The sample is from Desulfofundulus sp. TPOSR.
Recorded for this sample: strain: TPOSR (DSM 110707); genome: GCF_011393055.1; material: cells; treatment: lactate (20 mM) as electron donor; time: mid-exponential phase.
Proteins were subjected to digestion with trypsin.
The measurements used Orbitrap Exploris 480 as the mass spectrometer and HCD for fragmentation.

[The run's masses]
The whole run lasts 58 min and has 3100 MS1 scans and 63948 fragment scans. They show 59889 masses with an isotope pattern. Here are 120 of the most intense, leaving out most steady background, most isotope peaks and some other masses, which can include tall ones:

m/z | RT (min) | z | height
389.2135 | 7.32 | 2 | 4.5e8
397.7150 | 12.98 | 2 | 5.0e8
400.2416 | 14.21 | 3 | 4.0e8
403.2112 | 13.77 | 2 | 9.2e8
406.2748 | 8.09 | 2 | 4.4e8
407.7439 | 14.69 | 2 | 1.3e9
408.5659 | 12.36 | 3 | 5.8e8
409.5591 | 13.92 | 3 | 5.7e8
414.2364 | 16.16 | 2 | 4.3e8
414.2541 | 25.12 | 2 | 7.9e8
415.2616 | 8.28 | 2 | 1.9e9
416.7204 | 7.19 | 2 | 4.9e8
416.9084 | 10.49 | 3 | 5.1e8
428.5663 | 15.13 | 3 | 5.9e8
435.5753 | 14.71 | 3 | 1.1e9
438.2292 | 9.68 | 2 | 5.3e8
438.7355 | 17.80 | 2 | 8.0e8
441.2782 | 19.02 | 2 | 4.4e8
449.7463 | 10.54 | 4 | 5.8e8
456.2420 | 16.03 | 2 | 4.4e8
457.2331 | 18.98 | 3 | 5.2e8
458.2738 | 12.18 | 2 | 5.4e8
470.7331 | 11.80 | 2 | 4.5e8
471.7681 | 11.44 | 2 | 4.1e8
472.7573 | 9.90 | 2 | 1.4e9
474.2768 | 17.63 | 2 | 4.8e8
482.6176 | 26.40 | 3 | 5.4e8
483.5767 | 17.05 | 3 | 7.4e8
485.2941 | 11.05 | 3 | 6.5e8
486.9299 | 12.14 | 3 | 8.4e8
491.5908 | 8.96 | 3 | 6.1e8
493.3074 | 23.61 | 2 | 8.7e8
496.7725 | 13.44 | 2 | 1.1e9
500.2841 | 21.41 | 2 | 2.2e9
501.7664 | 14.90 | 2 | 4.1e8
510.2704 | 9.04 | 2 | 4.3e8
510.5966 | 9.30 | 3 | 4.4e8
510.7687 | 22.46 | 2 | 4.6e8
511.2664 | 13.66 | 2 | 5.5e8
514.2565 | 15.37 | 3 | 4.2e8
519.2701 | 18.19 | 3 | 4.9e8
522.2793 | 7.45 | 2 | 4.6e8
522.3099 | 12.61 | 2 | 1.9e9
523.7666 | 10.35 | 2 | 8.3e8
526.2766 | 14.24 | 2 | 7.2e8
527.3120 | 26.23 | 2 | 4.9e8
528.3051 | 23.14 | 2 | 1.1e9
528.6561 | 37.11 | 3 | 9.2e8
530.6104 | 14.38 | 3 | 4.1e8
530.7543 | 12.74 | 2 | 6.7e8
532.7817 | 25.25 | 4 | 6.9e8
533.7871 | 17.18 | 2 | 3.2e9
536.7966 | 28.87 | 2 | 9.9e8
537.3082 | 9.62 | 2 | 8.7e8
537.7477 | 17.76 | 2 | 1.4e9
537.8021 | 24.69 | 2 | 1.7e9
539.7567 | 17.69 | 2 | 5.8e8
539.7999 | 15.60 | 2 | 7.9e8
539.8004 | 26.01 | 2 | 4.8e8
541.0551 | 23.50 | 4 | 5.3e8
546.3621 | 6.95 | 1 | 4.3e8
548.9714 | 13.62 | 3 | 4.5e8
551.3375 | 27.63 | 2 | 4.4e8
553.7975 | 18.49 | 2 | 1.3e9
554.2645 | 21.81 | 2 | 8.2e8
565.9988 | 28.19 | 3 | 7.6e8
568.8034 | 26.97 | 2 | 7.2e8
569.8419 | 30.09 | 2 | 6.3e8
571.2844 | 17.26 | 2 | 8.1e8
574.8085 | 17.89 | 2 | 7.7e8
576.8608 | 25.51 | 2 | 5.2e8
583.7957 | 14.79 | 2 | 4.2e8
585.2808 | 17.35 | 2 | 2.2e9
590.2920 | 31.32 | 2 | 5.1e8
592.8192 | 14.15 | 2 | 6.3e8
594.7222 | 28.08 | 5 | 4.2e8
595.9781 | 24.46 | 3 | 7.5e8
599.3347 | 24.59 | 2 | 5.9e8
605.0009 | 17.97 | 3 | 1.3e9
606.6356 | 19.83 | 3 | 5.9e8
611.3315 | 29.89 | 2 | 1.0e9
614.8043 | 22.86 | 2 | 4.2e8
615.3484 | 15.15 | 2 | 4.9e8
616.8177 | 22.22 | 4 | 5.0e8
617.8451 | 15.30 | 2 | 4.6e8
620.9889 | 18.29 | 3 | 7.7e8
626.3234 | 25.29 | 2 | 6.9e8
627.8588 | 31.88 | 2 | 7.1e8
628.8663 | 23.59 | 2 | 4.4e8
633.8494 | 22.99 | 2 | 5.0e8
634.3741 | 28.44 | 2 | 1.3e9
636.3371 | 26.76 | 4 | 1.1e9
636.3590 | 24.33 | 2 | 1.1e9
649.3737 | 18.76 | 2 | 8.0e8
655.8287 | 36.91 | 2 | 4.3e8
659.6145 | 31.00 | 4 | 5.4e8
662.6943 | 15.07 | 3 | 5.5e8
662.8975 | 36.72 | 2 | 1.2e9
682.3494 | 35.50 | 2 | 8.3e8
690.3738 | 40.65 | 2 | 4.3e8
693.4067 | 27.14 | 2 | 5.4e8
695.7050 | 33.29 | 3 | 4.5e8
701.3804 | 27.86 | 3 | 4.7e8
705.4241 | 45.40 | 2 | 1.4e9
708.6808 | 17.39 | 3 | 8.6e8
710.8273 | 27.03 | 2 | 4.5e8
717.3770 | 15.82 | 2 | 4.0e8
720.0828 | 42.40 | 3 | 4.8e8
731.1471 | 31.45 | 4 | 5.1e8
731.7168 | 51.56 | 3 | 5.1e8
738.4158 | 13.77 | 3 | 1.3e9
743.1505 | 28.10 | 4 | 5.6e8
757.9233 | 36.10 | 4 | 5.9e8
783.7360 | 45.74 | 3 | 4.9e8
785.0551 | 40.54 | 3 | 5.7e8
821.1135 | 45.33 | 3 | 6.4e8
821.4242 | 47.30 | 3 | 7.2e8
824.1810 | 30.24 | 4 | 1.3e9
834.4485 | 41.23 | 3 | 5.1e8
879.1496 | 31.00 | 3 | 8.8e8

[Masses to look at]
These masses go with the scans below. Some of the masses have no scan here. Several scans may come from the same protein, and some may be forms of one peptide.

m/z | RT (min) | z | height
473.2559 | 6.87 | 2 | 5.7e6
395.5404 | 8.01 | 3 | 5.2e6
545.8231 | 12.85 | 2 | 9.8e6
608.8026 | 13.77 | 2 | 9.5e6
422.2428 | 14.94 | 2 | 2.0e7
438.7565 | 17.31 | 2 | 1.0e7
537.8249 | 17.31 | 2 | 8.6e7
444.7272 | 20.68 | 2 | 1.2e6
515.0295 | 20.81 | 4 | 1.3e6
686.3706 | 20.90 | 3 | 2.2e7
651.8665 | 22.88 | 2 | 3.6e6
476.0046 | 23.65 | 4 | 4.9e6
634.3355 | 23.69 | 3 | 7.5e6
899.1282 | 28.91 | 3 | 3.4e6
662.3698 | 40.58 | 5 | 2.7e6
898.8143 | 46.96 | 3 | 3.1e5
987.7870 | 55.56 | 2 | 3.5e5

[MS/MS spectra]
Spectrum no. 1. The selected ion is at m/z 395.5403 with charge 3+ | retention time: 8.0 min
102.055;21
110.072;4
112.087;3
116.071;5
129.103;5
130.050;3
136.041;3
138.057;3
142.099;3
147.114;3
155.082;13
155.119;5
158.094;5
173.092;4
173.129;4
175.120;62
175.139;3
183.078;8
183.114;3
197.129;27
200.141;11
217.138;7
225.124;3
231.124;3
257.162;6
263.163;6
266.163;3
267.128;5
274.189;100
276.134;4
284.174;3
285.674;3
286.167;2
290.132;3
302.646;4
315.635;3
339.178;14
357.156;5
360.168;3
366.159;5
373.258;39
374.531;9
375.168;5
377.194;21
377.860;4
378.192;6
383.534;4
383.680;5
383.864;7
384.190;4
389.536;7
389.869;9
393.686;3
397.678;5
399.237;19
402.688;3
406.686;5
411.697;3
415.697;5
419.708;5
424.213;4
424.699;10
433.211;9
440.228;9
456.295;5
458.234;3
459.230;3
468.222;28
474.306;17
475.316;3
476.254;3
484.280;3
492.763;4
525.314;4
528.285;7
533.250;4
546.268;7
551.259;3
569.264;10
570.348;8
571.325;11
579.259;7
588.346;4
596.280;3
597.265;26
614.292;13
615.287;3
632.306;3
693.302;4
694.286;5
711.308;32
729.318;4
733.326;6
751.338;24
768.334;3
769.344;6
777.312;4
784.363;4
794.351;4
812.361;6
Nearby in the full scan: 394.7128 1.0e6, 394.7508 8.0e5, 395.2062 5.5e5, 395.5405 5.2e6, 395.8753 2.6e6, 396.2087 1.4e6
Putative IDs:
1) EAREE(-h2o)NTVVR [low, 45%]
2) EARE(-h2o)ENTVVR [low, 40%]
Fragment ions, taking the likeliest candidate:
* 102.055 = a1
* 112.087 = immonium R-NH3
* 158.094 = y1-NH3
* 173.092 = a2
* 175.120 = y1
* 183.078 = b2-H2O
* 257.162 = y2-NH3
* 274.189 = y2
* 285.674 = y5-H2O++
* 286.167 = y5-NH3++
* 290.132 = b5-H2O++
* 339.178 = b3-H2O
* 373.258 = y3
* 389.536 = prec-H2O+++
* 389.869 = prec-NH3+++
* 397.678 = b7-H2O++
* 406.686 = b7++
* 456.295 = y4-H2O
* 468.222 = b4-H2O
* 474.306 = y4
* 492.763 = y8++
* 528.285 = y9++
* 571.325 = y5-NH3
* 579.259 = b5-H2O
* 588.346 = y5
* 597.265 = b5
* 693.302 = b6-H2O
* 694.286 = b6-NH3
* 711.308 = b6
* 784.363 = a7
* 794.351 = b7-H2O
* 812.361 = b7

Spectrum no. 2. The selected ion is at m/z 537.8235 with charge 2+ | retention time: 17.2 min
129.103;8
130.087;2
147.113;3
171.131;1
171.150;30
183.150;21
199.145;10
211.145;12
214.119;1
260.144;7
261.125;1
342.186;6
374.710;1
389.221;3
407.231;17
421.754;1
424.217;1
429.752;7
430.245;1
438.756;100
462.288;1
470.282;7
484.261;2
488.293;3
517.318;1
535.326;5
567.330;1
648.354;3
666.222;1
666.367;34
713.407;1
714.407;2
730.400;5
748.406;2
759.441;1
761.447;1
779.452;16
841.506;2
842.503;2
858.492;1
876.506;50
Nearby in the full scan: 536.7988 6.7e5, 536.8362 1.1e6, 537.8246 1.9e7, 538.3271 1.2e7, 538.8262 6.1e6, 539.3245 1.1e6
Putative IDs:
1) VVPIMKPYK [high, 99%]
Fragment ions:
* 129.103 = y1-H2O
* 130.087 = y1-NH3
* 147.113 = y1
* 171.150 = a2
* 183.150 = int. PI-CO
* 199.145 = b2
* 211.145 = int. PI
* 260.144 = int. MK
* 261.125 = int. PY
* 342.186 = int. PIM
* 389.221 = y3-H2O
* 407.231 = y3
* 430.245 = y7-NH3++
* 438.756 = y7++
* 470.282 = int. PIMK
* 488.293 = y8++
* 517.318 = y4-H2O
* 535.326 = y4
* 666.367 = y5
* 730.400 = int. PIMKPY
* 779.452 = y6
* 876.506 = y7

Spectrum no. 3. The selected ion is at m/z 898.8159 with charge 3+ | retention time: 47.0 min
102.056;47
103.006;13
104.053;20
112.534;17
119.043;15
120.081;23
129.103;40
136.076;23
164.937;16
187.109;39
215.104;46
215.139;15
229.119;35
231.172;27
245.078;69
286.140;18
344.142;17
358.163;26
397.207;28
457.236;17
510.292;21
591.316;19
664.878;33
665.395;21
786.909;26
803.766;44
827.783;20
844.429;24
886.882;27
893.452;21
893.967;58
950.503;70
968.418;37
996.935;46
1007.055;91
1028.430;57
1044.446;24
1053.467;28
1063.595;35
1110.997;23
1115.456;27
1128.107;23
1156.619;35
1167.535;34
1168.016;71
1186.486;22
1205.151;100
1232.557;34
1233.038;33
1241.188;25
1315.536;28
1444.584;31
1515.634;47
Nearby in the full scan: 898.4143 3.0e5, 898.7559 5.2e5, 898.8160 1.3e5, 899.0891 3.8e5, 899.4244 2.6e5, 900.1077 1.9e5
Putative IDs:
1) DVAPGEIVIIDES(fo)GLTSLQGMLPRR [very low, 35%]
Fragment ions:
* 102.056 = immonium E
* 104.053 = immonium M
* 187.109 = a2
* 215.104 = b2
* 286.140 = b3
* 358.163 = int. IDE
* 397.207 = int. PGEI
* 664.878 = y12++
* 786.909 = y14++
* 803.766 = y22+++
* 844.429 = y15++
* 1007.055 = y18++
* 1063.595 = y19++
* 1128.107 = y20++
* 1156.619 = y21++
* 1205.151 = y22++

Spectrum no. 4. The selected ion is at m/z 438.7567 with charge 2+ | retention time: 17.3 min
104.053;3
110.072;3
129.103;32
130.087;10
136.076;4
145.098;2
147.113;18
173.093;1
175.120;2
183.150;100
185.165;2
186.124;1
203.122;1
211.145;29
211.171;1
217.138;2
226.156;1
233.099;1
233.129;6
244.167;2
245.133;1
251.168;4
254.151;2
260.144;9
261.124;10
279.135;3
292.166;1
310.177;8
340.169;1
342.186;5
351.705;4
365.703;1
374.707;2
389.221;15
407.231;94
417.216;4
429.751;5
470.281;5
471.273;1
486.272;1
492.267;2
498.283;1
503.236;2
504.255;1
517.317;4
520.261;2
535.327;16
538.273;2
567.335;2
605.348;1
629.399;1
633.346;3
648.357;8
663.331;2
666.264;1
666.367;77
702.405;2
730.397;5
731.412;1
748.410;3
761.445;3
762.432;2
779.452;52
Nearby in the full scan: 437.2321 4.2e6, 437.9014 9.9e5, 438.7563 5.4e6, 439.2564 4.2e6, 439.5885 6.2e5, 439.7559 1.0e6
Compared with scan 2, this peptide measures about 198.13 Da lighter. The two peak together, so the shorter may have broken off the longer in the ion source. The peaks in common include scan 2's y1, y3, y4, y5 and y6.
Putative IDs:
1) PIMKPYK [high, 99%]
Fragment ions:
* 104.053 = immonium M
* 129.103 = y1-H2O
* 130.087 = y1-NH3
* 136.076 = immonium Y
* 147.113 = y1
* 183.150 = a2
* 211.145 = b2
* 217.138 = int. IM-CO
* 226.156 = int. KP
* 233.129 = int. PY-CO
* 245.133 = int. IM
* 260.144 = int. MK
* 261.124 = int. PY
* 292.166 = y2-H2O
* 310.177 = y2
* 342.186 = b3
* 365.703 = b6++
* 389.221 = y3-H2O
* 407.231 = y3
* 429.751 = prec-H2O++
* 470.281 = b4
* 517.317 = y4-H2O
* 520.261 = int. MKPY
* 535.327 = y4
* 567.335 = b5
* 666.367 = y5
* 702.405 = a6
* 730.397 = b6
* 762.432 = y6-NH3
* 779.452 = y6

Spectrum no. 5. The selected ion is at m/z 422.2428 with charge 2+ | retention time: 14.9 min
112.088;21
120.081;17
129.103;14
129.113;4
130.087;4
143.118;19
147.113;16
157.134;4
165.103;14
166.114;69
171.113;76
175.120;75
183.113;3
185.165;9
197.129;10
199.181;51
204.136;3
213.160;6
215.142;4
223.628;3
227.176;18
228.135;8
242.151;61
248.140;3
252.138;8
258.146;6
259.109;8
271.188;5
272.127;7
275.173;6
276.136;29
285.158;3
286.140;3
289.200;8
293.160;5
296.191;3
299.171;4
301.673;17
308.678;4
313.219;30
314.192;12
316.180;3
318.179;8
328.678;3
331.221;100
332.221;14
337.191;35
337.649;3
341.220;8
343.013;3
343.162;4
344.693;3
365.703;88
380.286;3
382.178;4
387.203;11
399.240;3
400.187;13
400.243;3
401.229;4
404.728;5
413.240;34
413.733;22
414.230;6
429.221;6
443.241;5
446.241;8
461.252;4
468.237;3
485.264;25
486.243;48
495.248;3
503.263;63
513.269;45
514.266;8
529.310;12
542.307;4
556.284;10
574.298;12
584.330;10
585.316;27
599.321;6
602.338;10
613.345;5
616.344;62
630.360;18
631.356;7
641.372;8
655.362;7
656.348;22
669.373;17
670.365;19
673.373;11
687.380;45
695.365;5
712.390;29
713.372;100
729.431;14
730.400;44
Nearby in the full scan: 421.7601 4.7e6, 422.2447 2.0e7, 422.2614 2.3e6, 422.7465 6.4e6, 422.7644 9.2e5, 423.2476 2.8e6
Putative IDs:
1) IGAVGDRR [fairly high, 90%]
Fragment ions:
* 112.088 = immonium R-NH3
* 129.113 = immonium R
* 143.118 = a2
* 171.113 = b2
* 175.120 = y1
* 228.135 = int. GAV
* 242.151 = b3
* 252.138 = y4++
* 272.127 = int. VGD
* 285.158 = int. GAVG
* 293.160 = y5-NH3++
* 301.673 = y5++
* 314.192 = y2-NH3
* 328.678 = y6-NH3++
* 331.221 = y2
* 337.191 = y6++
* 341.220 = b4
* 343.162 = int. AVGD
* 365.703 = y7++
* 413.240 = prec-H2O++
* 413.733 = prec-NH3++
* 429.221 = y3-NH3
* 485.264 = y4-H2O
* 486.243 = y4-NH3
* 513.269 = b6
* 584.330 = y5-H2O
* 585.316 = y5-NH3
* 602.338 = y5
* 641.372 = a7
* 655.362 = y6-H2O
* 656.348 = y6-NH3
* 669.373 = b7
* 673.373 = y6
* 712.390 = y7-H2O
* 713.372 = y7-NH3
* 730.400 = y7

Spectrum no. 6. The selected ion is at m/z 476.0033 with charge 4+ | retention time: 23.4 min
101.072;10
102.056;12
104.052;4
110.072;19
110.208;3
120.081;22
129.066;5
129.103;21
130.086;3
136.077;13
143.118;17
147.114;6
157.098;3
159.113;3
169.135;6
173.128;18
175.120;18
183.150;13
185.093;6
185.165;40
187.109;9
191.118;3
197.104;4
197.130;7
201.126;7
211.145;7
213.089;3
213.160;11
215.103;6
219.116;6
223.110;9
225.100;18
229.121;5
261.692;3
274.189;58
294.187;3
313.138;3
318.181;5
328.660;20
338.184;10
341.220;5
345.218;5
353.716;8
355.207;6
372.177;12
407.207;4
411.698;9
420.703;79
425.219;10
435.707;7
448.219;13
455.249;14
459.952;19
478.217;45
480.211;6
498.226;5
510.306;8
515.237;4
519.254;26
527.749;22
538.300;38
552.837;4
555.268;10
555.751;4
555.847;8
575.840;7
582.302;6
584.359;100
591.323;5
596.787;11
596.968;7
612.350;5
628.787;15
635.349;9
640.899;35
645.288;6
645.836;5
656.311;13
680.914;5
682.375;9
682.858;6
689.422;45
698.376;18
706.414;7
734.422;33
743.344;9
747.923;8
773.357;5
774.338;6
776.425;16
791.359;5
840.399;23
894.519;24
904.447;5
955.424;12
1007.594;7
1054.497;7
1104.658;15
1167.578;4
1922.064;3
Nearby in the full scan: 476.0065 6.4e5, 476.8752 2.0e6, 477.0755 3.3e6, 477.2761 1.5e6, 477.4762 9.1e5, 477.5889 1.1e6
Putative IDs:
1) SLSHLPVIVDPSHATGDR [high, 99%]
Fragment ions:
* 110.072 = immonium H
* 173.128 = a2
* 175.120 = y1
* 201.126 = b2
* 318.181 = b6++
* 328.660 = y6++
* 338.184 = int. LSH
* 372.177 = y7++
* 407.207 = b4-H2O
* 411.698 = y8-H2O++
* 420.703 = y8++
* 425.219 = b4
* 448.219 = y4
* 478.217 = y9++
* 510.306 = a5
* 519.254 = y5
* 527.749 = y10++
* 538.300 = b5
* 635.349 = b6
* 656.311 = y6
* 734.422 = b7
* 743.344 = y7
* 840.399 = y8
* 955.424 = y9
* 1054.497 = y10
* 1167.578 = y11

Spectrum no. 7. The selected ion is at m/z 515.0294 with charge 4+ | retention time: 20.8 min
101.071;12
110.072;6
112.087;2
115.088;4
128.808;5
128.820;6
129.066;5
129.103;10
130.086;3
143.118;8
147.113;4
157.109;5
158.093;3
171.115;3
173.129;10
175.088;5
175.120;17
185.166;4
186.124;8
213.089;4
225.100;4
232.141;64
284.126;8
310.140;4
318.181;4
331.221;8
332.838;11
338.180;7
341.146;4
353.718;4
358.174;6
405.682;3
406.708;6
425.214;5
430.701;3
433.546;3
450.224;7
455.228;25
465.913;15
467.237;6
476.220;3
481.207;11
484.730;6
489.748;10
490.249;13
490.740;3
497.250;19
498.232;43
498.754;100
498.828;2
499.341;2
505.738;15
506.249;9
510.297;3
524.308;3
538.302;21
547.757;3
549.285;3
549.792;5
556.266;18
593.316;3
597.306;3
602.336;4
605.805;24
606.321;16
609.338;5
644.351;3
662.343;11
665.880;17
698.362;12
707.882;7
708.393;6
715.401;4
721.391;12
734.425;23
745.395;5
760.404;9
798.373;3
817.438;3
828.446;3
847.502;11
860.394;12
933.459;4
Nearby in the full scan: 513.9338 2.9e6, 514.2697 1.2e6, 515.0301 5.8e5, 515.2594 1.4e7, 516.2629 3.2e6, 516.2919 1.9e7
Relative to scan 6, the neutral mass is about 156.10 Da heavier. Shared peaks include scan 6's b4, b5, b6++, b7 and y1. Moved by the same mass, divided by the ion's charge: scan 6's y6++ to 406.708 (y7++ here), y7++ to 450.224 (y8++ here), y8++ to 498.754 (y9++ here), y9++ to 556.266 (y10++ here), y10++ to 605.805 (y11++ here).
Putative IDs:
1) SLSHLPVIVDPSHATGDRR [high, 99%]
Fragment ions:
* 110.072 = immonium H
* 112.087 = immonium R-NH3
* 157.109 = y1-H2O
* 158.093 = y1-NH3
* 173.129 = a2
* 175.120 = y1
* 318.181 = b6++
* 331.221 = y2
* 332.838 = y9+++
* 338.180 = y6++
* 406.708 = y7++
* 425.214 = b4
* 450.224 = y8++
* 489.748 = y9-H2O++
* 498.754 = y9++
* 524.308 = int. PVIVD
* 538.302 = b5
* 547.757 = y10-NH3++
* 556.266 = y10++
* 605.805 = y11++
* 662.343 = y12++
* 734.425 = b7
* 760.404 = y14++
* 847.502 = b8

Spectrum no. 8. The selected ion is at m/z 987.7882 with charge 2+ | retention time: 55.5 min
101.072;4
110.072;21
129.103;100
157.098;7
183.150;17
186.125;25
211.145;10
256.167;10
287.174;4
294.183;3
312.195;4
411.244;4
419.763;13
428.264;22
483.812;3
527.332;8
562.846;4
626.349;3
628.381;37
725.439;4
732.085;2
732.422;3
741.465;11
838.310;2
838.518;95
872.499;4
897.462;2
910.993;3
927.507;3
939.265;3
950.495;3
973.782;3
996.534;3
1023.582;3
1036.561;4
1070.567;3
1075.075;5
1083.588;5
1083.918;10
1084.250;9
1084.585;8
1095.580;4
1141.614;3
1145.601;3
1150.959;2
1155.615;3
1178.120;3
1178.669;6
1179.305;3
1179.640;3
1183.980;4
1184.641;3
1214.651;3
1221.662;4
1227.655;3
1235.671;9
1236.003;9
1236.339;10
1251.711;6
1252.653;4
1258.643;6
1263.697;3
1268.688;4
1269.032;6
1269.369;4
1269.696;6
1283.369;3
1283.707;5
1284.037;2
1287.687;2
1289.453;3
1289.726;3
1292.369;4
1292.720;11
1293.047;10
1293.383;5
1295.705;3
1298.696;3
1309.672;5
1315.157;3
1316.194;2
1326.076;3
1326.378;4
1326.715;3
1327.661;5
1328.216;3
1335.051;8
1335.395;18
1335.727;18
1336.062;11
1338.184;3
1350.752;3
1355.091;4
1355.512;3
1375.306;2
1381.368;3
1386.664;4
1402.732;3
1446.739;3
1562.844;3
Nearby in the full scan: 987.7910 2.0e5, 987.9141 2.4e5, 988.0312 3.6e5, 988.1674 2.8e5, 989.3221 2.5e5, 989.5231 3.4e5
Putative IDs: no confident match

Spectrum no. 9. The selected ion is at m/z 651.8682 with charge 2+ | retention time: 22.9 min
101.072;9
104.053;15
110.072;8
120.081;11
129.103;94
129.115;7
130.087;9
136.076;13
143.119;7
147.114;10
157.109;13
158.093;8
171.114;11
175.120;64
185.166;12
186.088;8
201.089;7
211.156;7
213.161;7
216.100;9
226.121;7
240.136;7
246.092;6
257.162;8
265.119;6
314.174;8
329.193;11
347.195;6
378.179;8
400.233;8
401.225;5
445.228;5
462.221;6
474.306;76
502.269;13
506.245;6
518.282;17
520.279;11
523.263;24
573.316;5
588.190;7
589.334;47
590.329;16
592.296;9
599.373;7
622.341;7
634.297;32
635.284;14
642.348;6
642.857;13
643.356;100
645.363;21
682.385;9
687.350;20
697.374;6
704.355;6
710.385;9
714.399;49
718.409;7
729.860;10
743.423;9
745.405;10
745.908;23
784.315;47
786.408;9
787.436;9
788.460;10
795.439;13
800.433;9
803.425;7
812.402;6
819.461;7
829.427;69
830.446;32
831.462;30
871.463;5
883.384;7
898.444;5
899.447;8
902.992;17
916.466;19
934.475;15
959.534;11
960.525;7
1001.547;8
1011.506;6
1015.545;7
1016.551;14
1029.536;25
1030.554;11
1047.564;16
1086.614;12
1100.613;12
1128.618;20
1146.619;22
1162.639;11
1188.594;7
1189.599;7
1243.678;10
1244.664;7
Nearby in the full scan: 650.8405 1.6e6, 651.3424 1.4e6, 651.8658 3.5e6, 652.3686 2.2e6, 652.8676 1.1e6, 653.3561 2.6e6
Putative IDs:
1) RVIMVDDSLVR [high, 99%]
Fragment ions:
* 104.053 = immonium M
* 129.115 = a1
* 157.109 = y1-H2O
* 158.093 = y1-NH3
* 175.120 = y1
* 185.166 = int. VI-CO
* 213.161 = int. VI
* 257.162 = y2-NH3
* 474.306 = y4
* 589.334 = y5
* 599.373 = b5
* 642.857 = prec-H2O++
* 643.356 = prec-NH3++
* 697.374 = b6-NH3
* 704.355 = y6
* 714.399 = b6
* 786.408 = y7-NH3
* 803.425 = y7
* 812.402 = b7-NH3
* 829.427 = b7
* 898.444 = b8-H2O
* 899.447 = b8-NH3
* 916.466 = b8
* 934.475 = y8
* 1001.547 = a9
* 1029.536 = b9
* 1047.564 = y9
* 1100.613 = a10
* 1128.618 = b10
* 1146.619 = y10

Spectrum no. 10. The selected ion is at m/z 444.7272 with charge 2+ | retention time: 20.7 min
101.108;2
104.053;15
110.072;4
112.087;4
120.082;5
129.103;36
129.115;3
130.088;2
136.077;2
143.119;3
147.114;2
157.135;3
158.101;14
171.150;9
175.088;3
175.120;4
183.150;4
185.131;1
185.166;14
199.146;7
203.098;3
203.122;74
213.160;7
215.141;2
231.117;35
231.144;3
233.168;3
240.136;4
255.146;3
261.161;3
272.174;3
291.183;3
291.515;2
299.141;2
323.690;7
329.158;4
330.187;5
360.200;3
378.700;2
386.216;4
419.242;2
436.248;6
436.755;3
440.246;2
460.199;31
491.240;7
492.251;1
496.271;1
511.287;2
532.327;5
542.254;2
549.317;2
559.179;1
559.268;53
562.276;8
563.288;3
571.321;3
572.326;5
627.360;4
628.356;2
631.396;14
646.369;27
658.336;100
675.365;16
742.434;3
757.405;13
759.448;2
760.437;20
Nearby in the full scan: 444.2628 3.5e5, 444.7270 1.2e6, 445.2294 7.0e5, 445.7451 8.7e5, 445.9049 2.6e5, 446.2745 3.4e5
Putative IDs:
1) MVVVMD(-h2o)GR [fairly high, 85%]
Fragment ions:
* 104.053 = immonium M
* 112.087 = immonium R-NH3
* 129.115 = immonium R
* 171.150 = int. VV-CO
* 175.120 = y1
* 199.146 = int. VV
* 203.122 = a2
* 231.117 = b2
* 329.158 = y3
* 330.187 = b3
* 460.199 = y4
* 559.268 = y5
* 658.336 = y6
* 757.405 = y7

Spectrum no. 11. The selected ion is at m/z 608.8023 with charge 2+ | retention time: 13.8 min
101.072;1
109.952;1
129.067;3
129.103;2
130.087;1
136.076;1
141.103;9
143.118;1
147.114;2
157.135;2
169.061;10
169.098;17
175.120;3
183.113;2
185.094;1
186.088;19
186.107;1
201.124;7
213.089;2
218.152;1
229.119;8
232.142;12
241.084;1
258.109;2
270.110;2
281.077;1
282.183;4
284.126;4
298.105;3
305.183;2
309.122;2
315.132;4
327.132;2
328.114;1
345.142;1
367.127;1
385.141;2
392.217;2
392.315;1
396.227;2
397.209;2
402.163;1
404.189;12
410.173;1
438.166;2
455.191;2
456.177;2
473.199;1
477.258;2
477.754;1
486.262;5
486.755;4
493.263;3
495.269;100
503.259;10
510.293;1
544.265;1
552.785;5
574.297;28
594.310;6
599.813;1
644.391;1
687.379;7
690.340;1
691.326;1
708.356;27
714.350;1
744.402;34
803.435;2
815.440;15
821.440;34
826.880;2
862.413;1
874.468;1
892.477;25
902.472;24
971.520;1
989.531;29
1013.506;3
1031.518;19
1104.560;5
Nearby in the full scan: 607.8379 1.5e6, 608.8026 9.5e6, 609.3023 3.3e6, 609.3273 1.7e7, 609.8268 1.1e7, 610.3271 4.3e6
Putative IDs:
1) GQESAGIAVGDGR [high, 99%]
Fragment ions:
* 101.072 = immonium Q
* 169.061 = b2-NH3
* 175.120 = y1
* 186.088 = b2
* 232.142 = y2
* 298.105 = b3-NH3
* 315.132 = b3
* 327.132 = int. QES-H2O
* 345.142 = int. QES
* 385.141 = b4-NH3
* 402.163 = b4
* 404.189 = y4
* 455.191 = b5-H2O
* 456.177 = b5-NH3
* 473.199 = b5
* 503.259 = y5
* 574.297 = y6
* 687.379 = y7
* 714.350 = b8
* 744.402 = y8
* 815.440 = y9
* 902.472 = y10
* 1013.506 = y11-H2O
* 1031.518 = y11

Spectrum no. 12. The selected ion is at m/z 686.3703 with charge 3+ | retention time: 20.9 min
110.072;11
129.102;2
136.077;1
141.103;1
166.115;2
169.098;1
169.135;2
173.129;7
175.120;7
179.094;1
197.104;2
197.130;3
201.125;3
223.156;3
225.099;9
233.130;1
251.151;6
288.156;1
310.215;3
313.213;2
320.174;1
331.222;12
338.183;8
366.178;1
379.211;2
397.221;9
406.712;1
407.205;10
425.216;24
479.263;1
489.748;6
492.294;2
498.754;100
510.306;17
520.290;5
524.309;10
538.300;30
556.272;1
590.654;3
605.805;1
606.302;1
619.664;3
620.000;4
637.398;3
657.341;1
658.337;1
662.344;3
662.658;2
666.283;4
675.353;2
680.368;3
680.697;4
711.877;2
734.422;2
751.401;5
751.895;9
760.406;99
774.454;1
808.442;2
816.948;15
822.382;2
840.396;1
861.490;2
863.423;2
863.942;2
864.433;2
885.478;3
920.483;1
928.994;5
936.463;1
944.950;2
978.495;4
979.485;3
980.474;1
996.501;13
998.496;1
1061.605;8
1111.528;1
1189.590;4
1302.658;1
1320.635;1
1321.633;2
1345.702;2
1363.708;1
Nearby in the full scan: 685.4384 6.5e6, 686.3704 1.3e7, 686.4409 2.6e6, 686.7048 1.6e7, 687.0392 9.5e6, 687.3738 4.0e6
Same neutral mass as scan 7, in a different charge state and at about the same time. Shared peaks include that scan's y2, y6++, y7++, y9++, y10++, y11++, y12++ and y14++.
Putative IDs:
1) SLSHLPVIVDPSHATGDRR [high, 99%]
Fragment ions:
* 110.072 = immonium H
* 166.115 = y2++
* 169.135 = int. PV-CO
* 173.129 = a2
* 175.120 = y1
* 197.104 = int. SH-CO
* 197.130 = int. PV
* 201.125 = b2
* 223.156 = int. HL-CO
* 225.099 = int. SH
* 251.151 = int. HL
* 288.156 = b3
* 310.215 = int. LPV
* 313.213 = y2-H2O
* 331.222 = y2
* 338.183 = y6++
* 397.221 = a4
* 406.712 = y7++
* 407.205 = b4-H2O
* 425.216 = b4
* 489.748 = y9-H2O++
* 498.754 = y9++
* 510.306 = a5
* 520.290 = b5-H2O
* 524.309 = int. PVIVD
* 538.300 = b5
* 556.272 = y10++
* 590.654 = y16+++
* 605.805 = y11++
* 606.302 = y11++ iso1
* 619.664 = y17+++
* 620.000 = y17+++ iso1
* 657.341 = y6-H2O
* 662.344 = y12++
* 675.353 = y6
* 680.368 = prec-H2O+++
* 680.697 = prec-NH3+++
* 711.877 = y13++
* 734.422 = b7
* 751.401 = y14-H2O++
* 751.895 = y14-NH3++
* 760.406 = y14++
* 808.442 = y15-NH3++
* 816.948 = y15++
* 863.942 = b17++
* 885.478 = y16++
* 920.483 = y17-NH3++
* 928.994 = y17++
* 978.495 = y9-H2O
* 996.501 = y9
* 1061.605 = b10
* 1111.528 = y10

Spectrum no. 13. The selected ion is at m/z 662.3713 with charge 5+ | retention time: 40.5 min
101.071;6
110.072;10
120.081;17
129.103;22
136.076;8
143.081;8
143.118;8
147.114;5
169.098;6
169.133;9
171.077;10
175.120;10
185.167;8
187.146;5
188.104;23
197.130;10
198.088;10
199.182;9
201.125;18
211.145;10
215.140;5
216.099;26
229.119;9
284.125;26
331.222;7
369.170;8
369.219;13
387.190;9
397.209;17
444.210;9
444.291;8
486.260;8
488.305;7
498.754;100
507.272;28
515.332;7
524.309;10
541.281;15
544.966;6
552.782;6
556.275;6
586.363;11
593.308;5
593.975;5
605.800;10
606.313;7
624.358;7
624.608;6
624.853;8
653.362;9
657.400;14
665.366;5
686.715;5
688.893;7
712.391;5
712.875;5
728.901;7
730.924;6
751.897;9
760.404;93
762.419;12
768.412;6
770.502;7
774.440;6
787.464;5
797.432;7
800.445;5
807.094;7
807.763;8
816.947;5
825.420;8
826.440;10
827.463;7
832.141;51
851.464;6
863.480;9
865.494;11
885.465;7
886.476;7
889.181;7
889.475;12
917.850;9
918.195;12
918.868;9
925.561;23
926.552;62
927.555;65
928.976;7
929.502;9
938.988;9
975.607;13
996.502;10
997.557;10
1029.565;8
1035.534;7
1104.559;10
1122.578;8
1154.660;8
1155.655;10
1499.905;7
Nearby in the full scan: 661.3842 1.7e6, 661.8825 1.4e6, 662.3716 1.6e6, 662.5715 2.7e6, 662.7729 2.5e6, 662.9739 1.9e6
Relative to scan 12, this peptide measures about 1250.73 Da heavier. Recurring here: that scan's y1, y2, y9, y9++, y11++, y14++ and y15++.
Putative IDs:
1) NTLDLSAVPLVKSLSHLPVIVDPSHATGDRR [fairly high, 90%]
Fragment ions:
* 110.072 = immonium H
* 175.120 = y1
* 188.104 = a2
* 198.088 = b2-H2O
* 216.099 = b2
* 331.222 = y2
* 387.190 = int. DLSA
* 444.210 = b4
* 498.754 = y9++
* 507.272 = y14+++
* 524.309 = int. PVIVD
* 544.966 = y15+++
* 605.800 = y11++
* 751.897 = y14-NH3++
* 760.404 = y14++
* 816.947 = y15++
* 832.141 = y23+++
* 917.850 = y26+++
* 996.502 = y9

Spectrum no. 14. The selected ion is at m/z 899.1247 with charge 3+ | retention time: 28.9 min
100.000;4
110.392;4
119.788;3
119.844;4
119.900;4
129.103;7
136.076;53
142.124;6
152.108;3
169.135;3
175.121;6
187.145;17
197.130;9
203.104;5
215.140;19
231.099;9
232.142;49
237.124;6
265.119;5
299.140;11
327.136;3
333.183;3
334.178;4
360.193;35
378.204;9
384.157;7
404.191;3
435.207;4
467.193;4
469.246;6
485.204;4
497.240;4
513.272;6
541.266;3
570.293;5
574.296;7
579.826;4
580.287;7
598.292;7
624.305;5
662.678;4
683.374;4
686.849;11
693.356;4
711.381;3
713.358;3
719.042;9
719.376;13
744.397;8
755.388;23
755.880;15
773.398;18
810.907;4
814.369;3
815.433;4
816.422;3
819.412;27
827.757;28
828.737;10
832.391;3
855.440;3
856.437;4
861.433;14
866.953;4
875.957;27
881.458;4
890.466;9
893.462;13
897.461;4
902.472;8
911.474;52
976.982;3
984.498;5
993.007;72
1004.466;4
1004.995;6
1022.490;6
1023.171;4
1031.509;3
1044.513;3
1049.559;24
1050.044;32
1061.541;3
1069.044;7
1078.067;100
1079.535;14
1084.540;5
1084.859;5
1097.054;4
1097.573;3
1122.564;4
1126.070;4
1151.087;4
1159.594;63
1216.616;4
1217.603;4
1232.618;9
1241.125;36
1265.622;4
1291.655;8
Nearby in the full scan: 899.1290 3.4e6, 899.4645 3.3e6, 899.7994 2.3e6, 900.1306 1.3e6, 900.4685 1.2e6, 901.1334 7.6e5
Against scan 11, the neutral mass is about 1478.76 Da heavier. Recurring here: scan 11's y1, y2, y4, y6, y8, y9, y10 and y11.
Putative IDs:
1) LTYYGLYALQHRGQESAGIAVGDGR [high, 99%]
Fragment ions:
* 136.076 = immonium Y
* 175.121 = y1
* 187.145 = a2
* 197.130 = b2-H2O
* 215.140 = b2
* 232.142 = y2
* 237.124 = int. TY-CO
* 265.119 = int. TY
* 299.140 = int. YY-CO
* 327.136 = int. YY
* 334.178 = int. YGL
* 360.193 = b3-H2O
* 378.204 = b3
* 384.157 = int. YYG
* 404.191 = y4
* 485.204 = int. TYYG
* 497.240 = int. YYGL
* 513.272 = a4
* 541.266 = b4
* 570.293 = a5
* 574.296 = y6
* 580.287 = y12++
* 598.292 = b5
* 686.849 = y14++
* 693.356 = b6-H2O
* 711.381 = b6
* 744.397 = y8
* 755.388 = y15++
* 773.398 = y22+++
* 810.907 = y16-NH3++
* 815.433 = y9
* 819.412 = y16++
* 856.437 = b7-H2O
* 861.433 = y24+++
* 866.953 = y17-H2O++
* 875.957 = y17++
* 893.462 = prec-NH3+++
* 897.461 = b15++
* 902.472 = y10
* 911.474 = y18++
* 984.498 = y19-NH3++
* 993.007 = y19++
* 1004.995 = b18++
* 1031.509 = y11
* 1049.559 = y20++
* 1061.541 = b19++
* 1069.044 = y21-H2O++
* 1078.067 = y21++
* 1097.054 = b20++
* 1151.087 = y22-NH3++
* 1159.594 = y22++
* 1216.616 = y13
* 1232.618 = b23++
* 1241.125 = y23++
* 1291.655 = y24++

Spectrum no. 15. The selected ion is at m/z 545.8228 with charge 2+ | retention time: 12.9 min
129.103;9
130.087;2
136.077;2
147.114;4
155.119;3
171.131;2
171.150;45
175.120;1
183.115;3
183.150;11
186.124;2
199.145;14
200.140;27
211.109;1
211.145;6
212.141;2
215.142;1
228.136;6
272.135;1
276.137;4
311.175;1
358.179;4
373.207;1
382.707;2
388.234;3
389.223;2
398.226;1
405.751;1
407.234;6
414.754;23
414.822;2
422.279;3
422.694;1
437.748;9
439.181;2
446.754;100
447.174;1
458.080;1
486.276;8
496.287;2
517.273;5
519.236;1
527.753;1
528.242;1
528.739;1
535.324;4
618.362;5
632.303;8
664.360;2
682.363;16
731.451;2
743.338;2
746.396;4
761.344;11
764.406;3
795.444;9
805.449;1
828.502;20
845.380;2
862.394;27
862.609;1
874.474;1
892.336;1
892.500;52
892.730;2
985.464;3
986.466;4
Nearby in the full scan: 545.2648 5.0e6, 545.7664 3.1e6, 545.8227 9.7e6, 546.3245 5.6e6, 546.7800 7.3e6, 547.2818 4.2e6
Relative to scan 2, this peptide measures about 16.00 Da heavier. The peaks in common include that scan's b2, y1, y3 and y4. Shifted by that mass, divided by the ion's charge: that scan's y5 to 682.363, y6 to 795.444, y7 to 892.500, y7++ to 446.754, y8++ to 496.287.
Putative IDs:
1) VVPIM(ox)KPYK [high, 99%]
Fragment ions:
* 129.103 = y1-H2O
* 130.087 = y1-NH3
* 136.077 = immonium Y
* 147.114 = y1
* 171.150 = a2
* 183.150 = int. PI-CO
* 199.145 = b2
* 211.145 = int. PI
* 276.137 = int. M(ox)K
* 358.179 = int. PIM(ox)
* 389.223 = y3-H2O
* 398.226 = y6++
* 407.234 = y3
* 414.754 = y7-CH4SO++
* 446.754 = y7++
* 486.276 = int. PIM(ox)K
* 496.287 = y8++
* 535.324 = y4
* 618.362 = y5-CH4SO
* 682.363 = y5
* 731.451 = y6-CH4SO
* 746.396 = int. PIM(ox)KPY
* 795.444 = y6
* 828.502 = y7-CH4SO
* 892.500 = y7
Probably co-isolated: NLTEDEVNR, charge 2, m/z 545.27; its peaks: y1 175.120, b2 228.136, y3 388.234, y4 517.273, y5 632.303, y6 761.344, y7 862.394

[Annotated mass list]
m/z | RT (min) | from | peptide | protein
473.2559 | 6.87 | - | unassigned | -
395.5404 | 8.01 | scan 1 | EAREE(-h2o)NTVVR (site uncertain) | a variant or close relative of 3-deoxy-D-arabinoheptulosonate-7-phosphate synthase (A0A1M6BBX5)
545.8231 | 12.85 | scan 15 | VVPIM(ox)KPYK | 3-deoxy-D-arabinoheptulosonate-7-phosphate synthase (A0A1M6BBX5)
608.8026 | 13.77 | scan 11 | GQESAGIAVGDGR | purF
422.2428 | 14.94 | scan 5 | IGAVGDRR | 3-deoxy-D-arabinoheptulosonate-7-phosphate synthase (A0A1M6BBX5)
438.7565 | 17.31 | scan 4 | PIMKPYK | 3-deoxy-D-arabinoheptulosonate-7-phosphate synthase (A0A1M6BBX5)
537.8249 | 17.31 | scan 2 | VVPIMKPYK | 3-deoxy-D-arabinoheptulosonate-7-phosphate synthase (A0A1M6BBX5)
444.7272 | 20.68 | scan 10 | MVVVMD(-h2o)GR | 3-deoxy-D-arabinoheptulosonate-7-phosphate synthase (A0A1M6BBX5)
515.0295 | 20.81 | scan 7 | SLSHLPVIVDPSHATGDRR | 3-deoxy-D-arabinoheptulosonate-7-phosphate synthase (A0A1M6BBX5)
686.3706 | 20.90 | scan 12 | SLSHLPVIVDPSHATGDRR | 3-deoxy-D-arabinoheptulosonate-7-phosphate synthase (A0A1M6BBX5)
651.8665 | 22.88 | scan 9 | RVIMVDDSLVR | purF
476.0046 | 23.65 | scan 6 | SLSHLPVIVDPSHATGDR | 3-deoxy-D-arabinoheptulosonate-7-phosphate synthase (A0A1M6BBX5)
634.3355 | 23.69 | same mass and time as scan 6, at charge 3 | SLSHLPVIVDPSHATGDR | 3-deoxy-D-arabinoheptulosonate-7-phosphate synthase (A0A1M6BBX5)
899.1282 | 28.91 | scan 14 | LTYYGLYALQHRGQESAGIAVGDGR | purF
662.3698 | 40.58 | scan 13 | NTLDLSAVPLVKSLSHLPVIVDPSHATGDRR | 3-deoxy-D-arabinoheptulosonate-7-phosphate synthase (A0A1M6BBX5)
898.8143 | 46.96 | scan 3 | DVAPGEIVIIDES(fo)GLTSLQGMLPRR (only a guess) | a variant or close relative of purF, if the peptide is right
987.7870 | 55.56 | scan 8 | unassigned | -

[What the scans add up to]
- Scans 1, 2, 4, 5, 6, 7, 10, 12, 13 and 15: 8 peptides of 3-deoxy-D-arabinoheptulosonate-7-phosphate synthase (SAMN02745219_00384, A0A1M6BBX5, Desulfofundulus thermosubterraneus) or of its close relatives.
- Scans 9, 11 and 14: 3 peptides of Amidophosphoribosyltransferase (purF, A0A1M6IVF5, Desulfofundulus thermosubterraneus). These scans cover residues 31-55 and 356-366 of its 473 residues. Scan 3 may belong here too.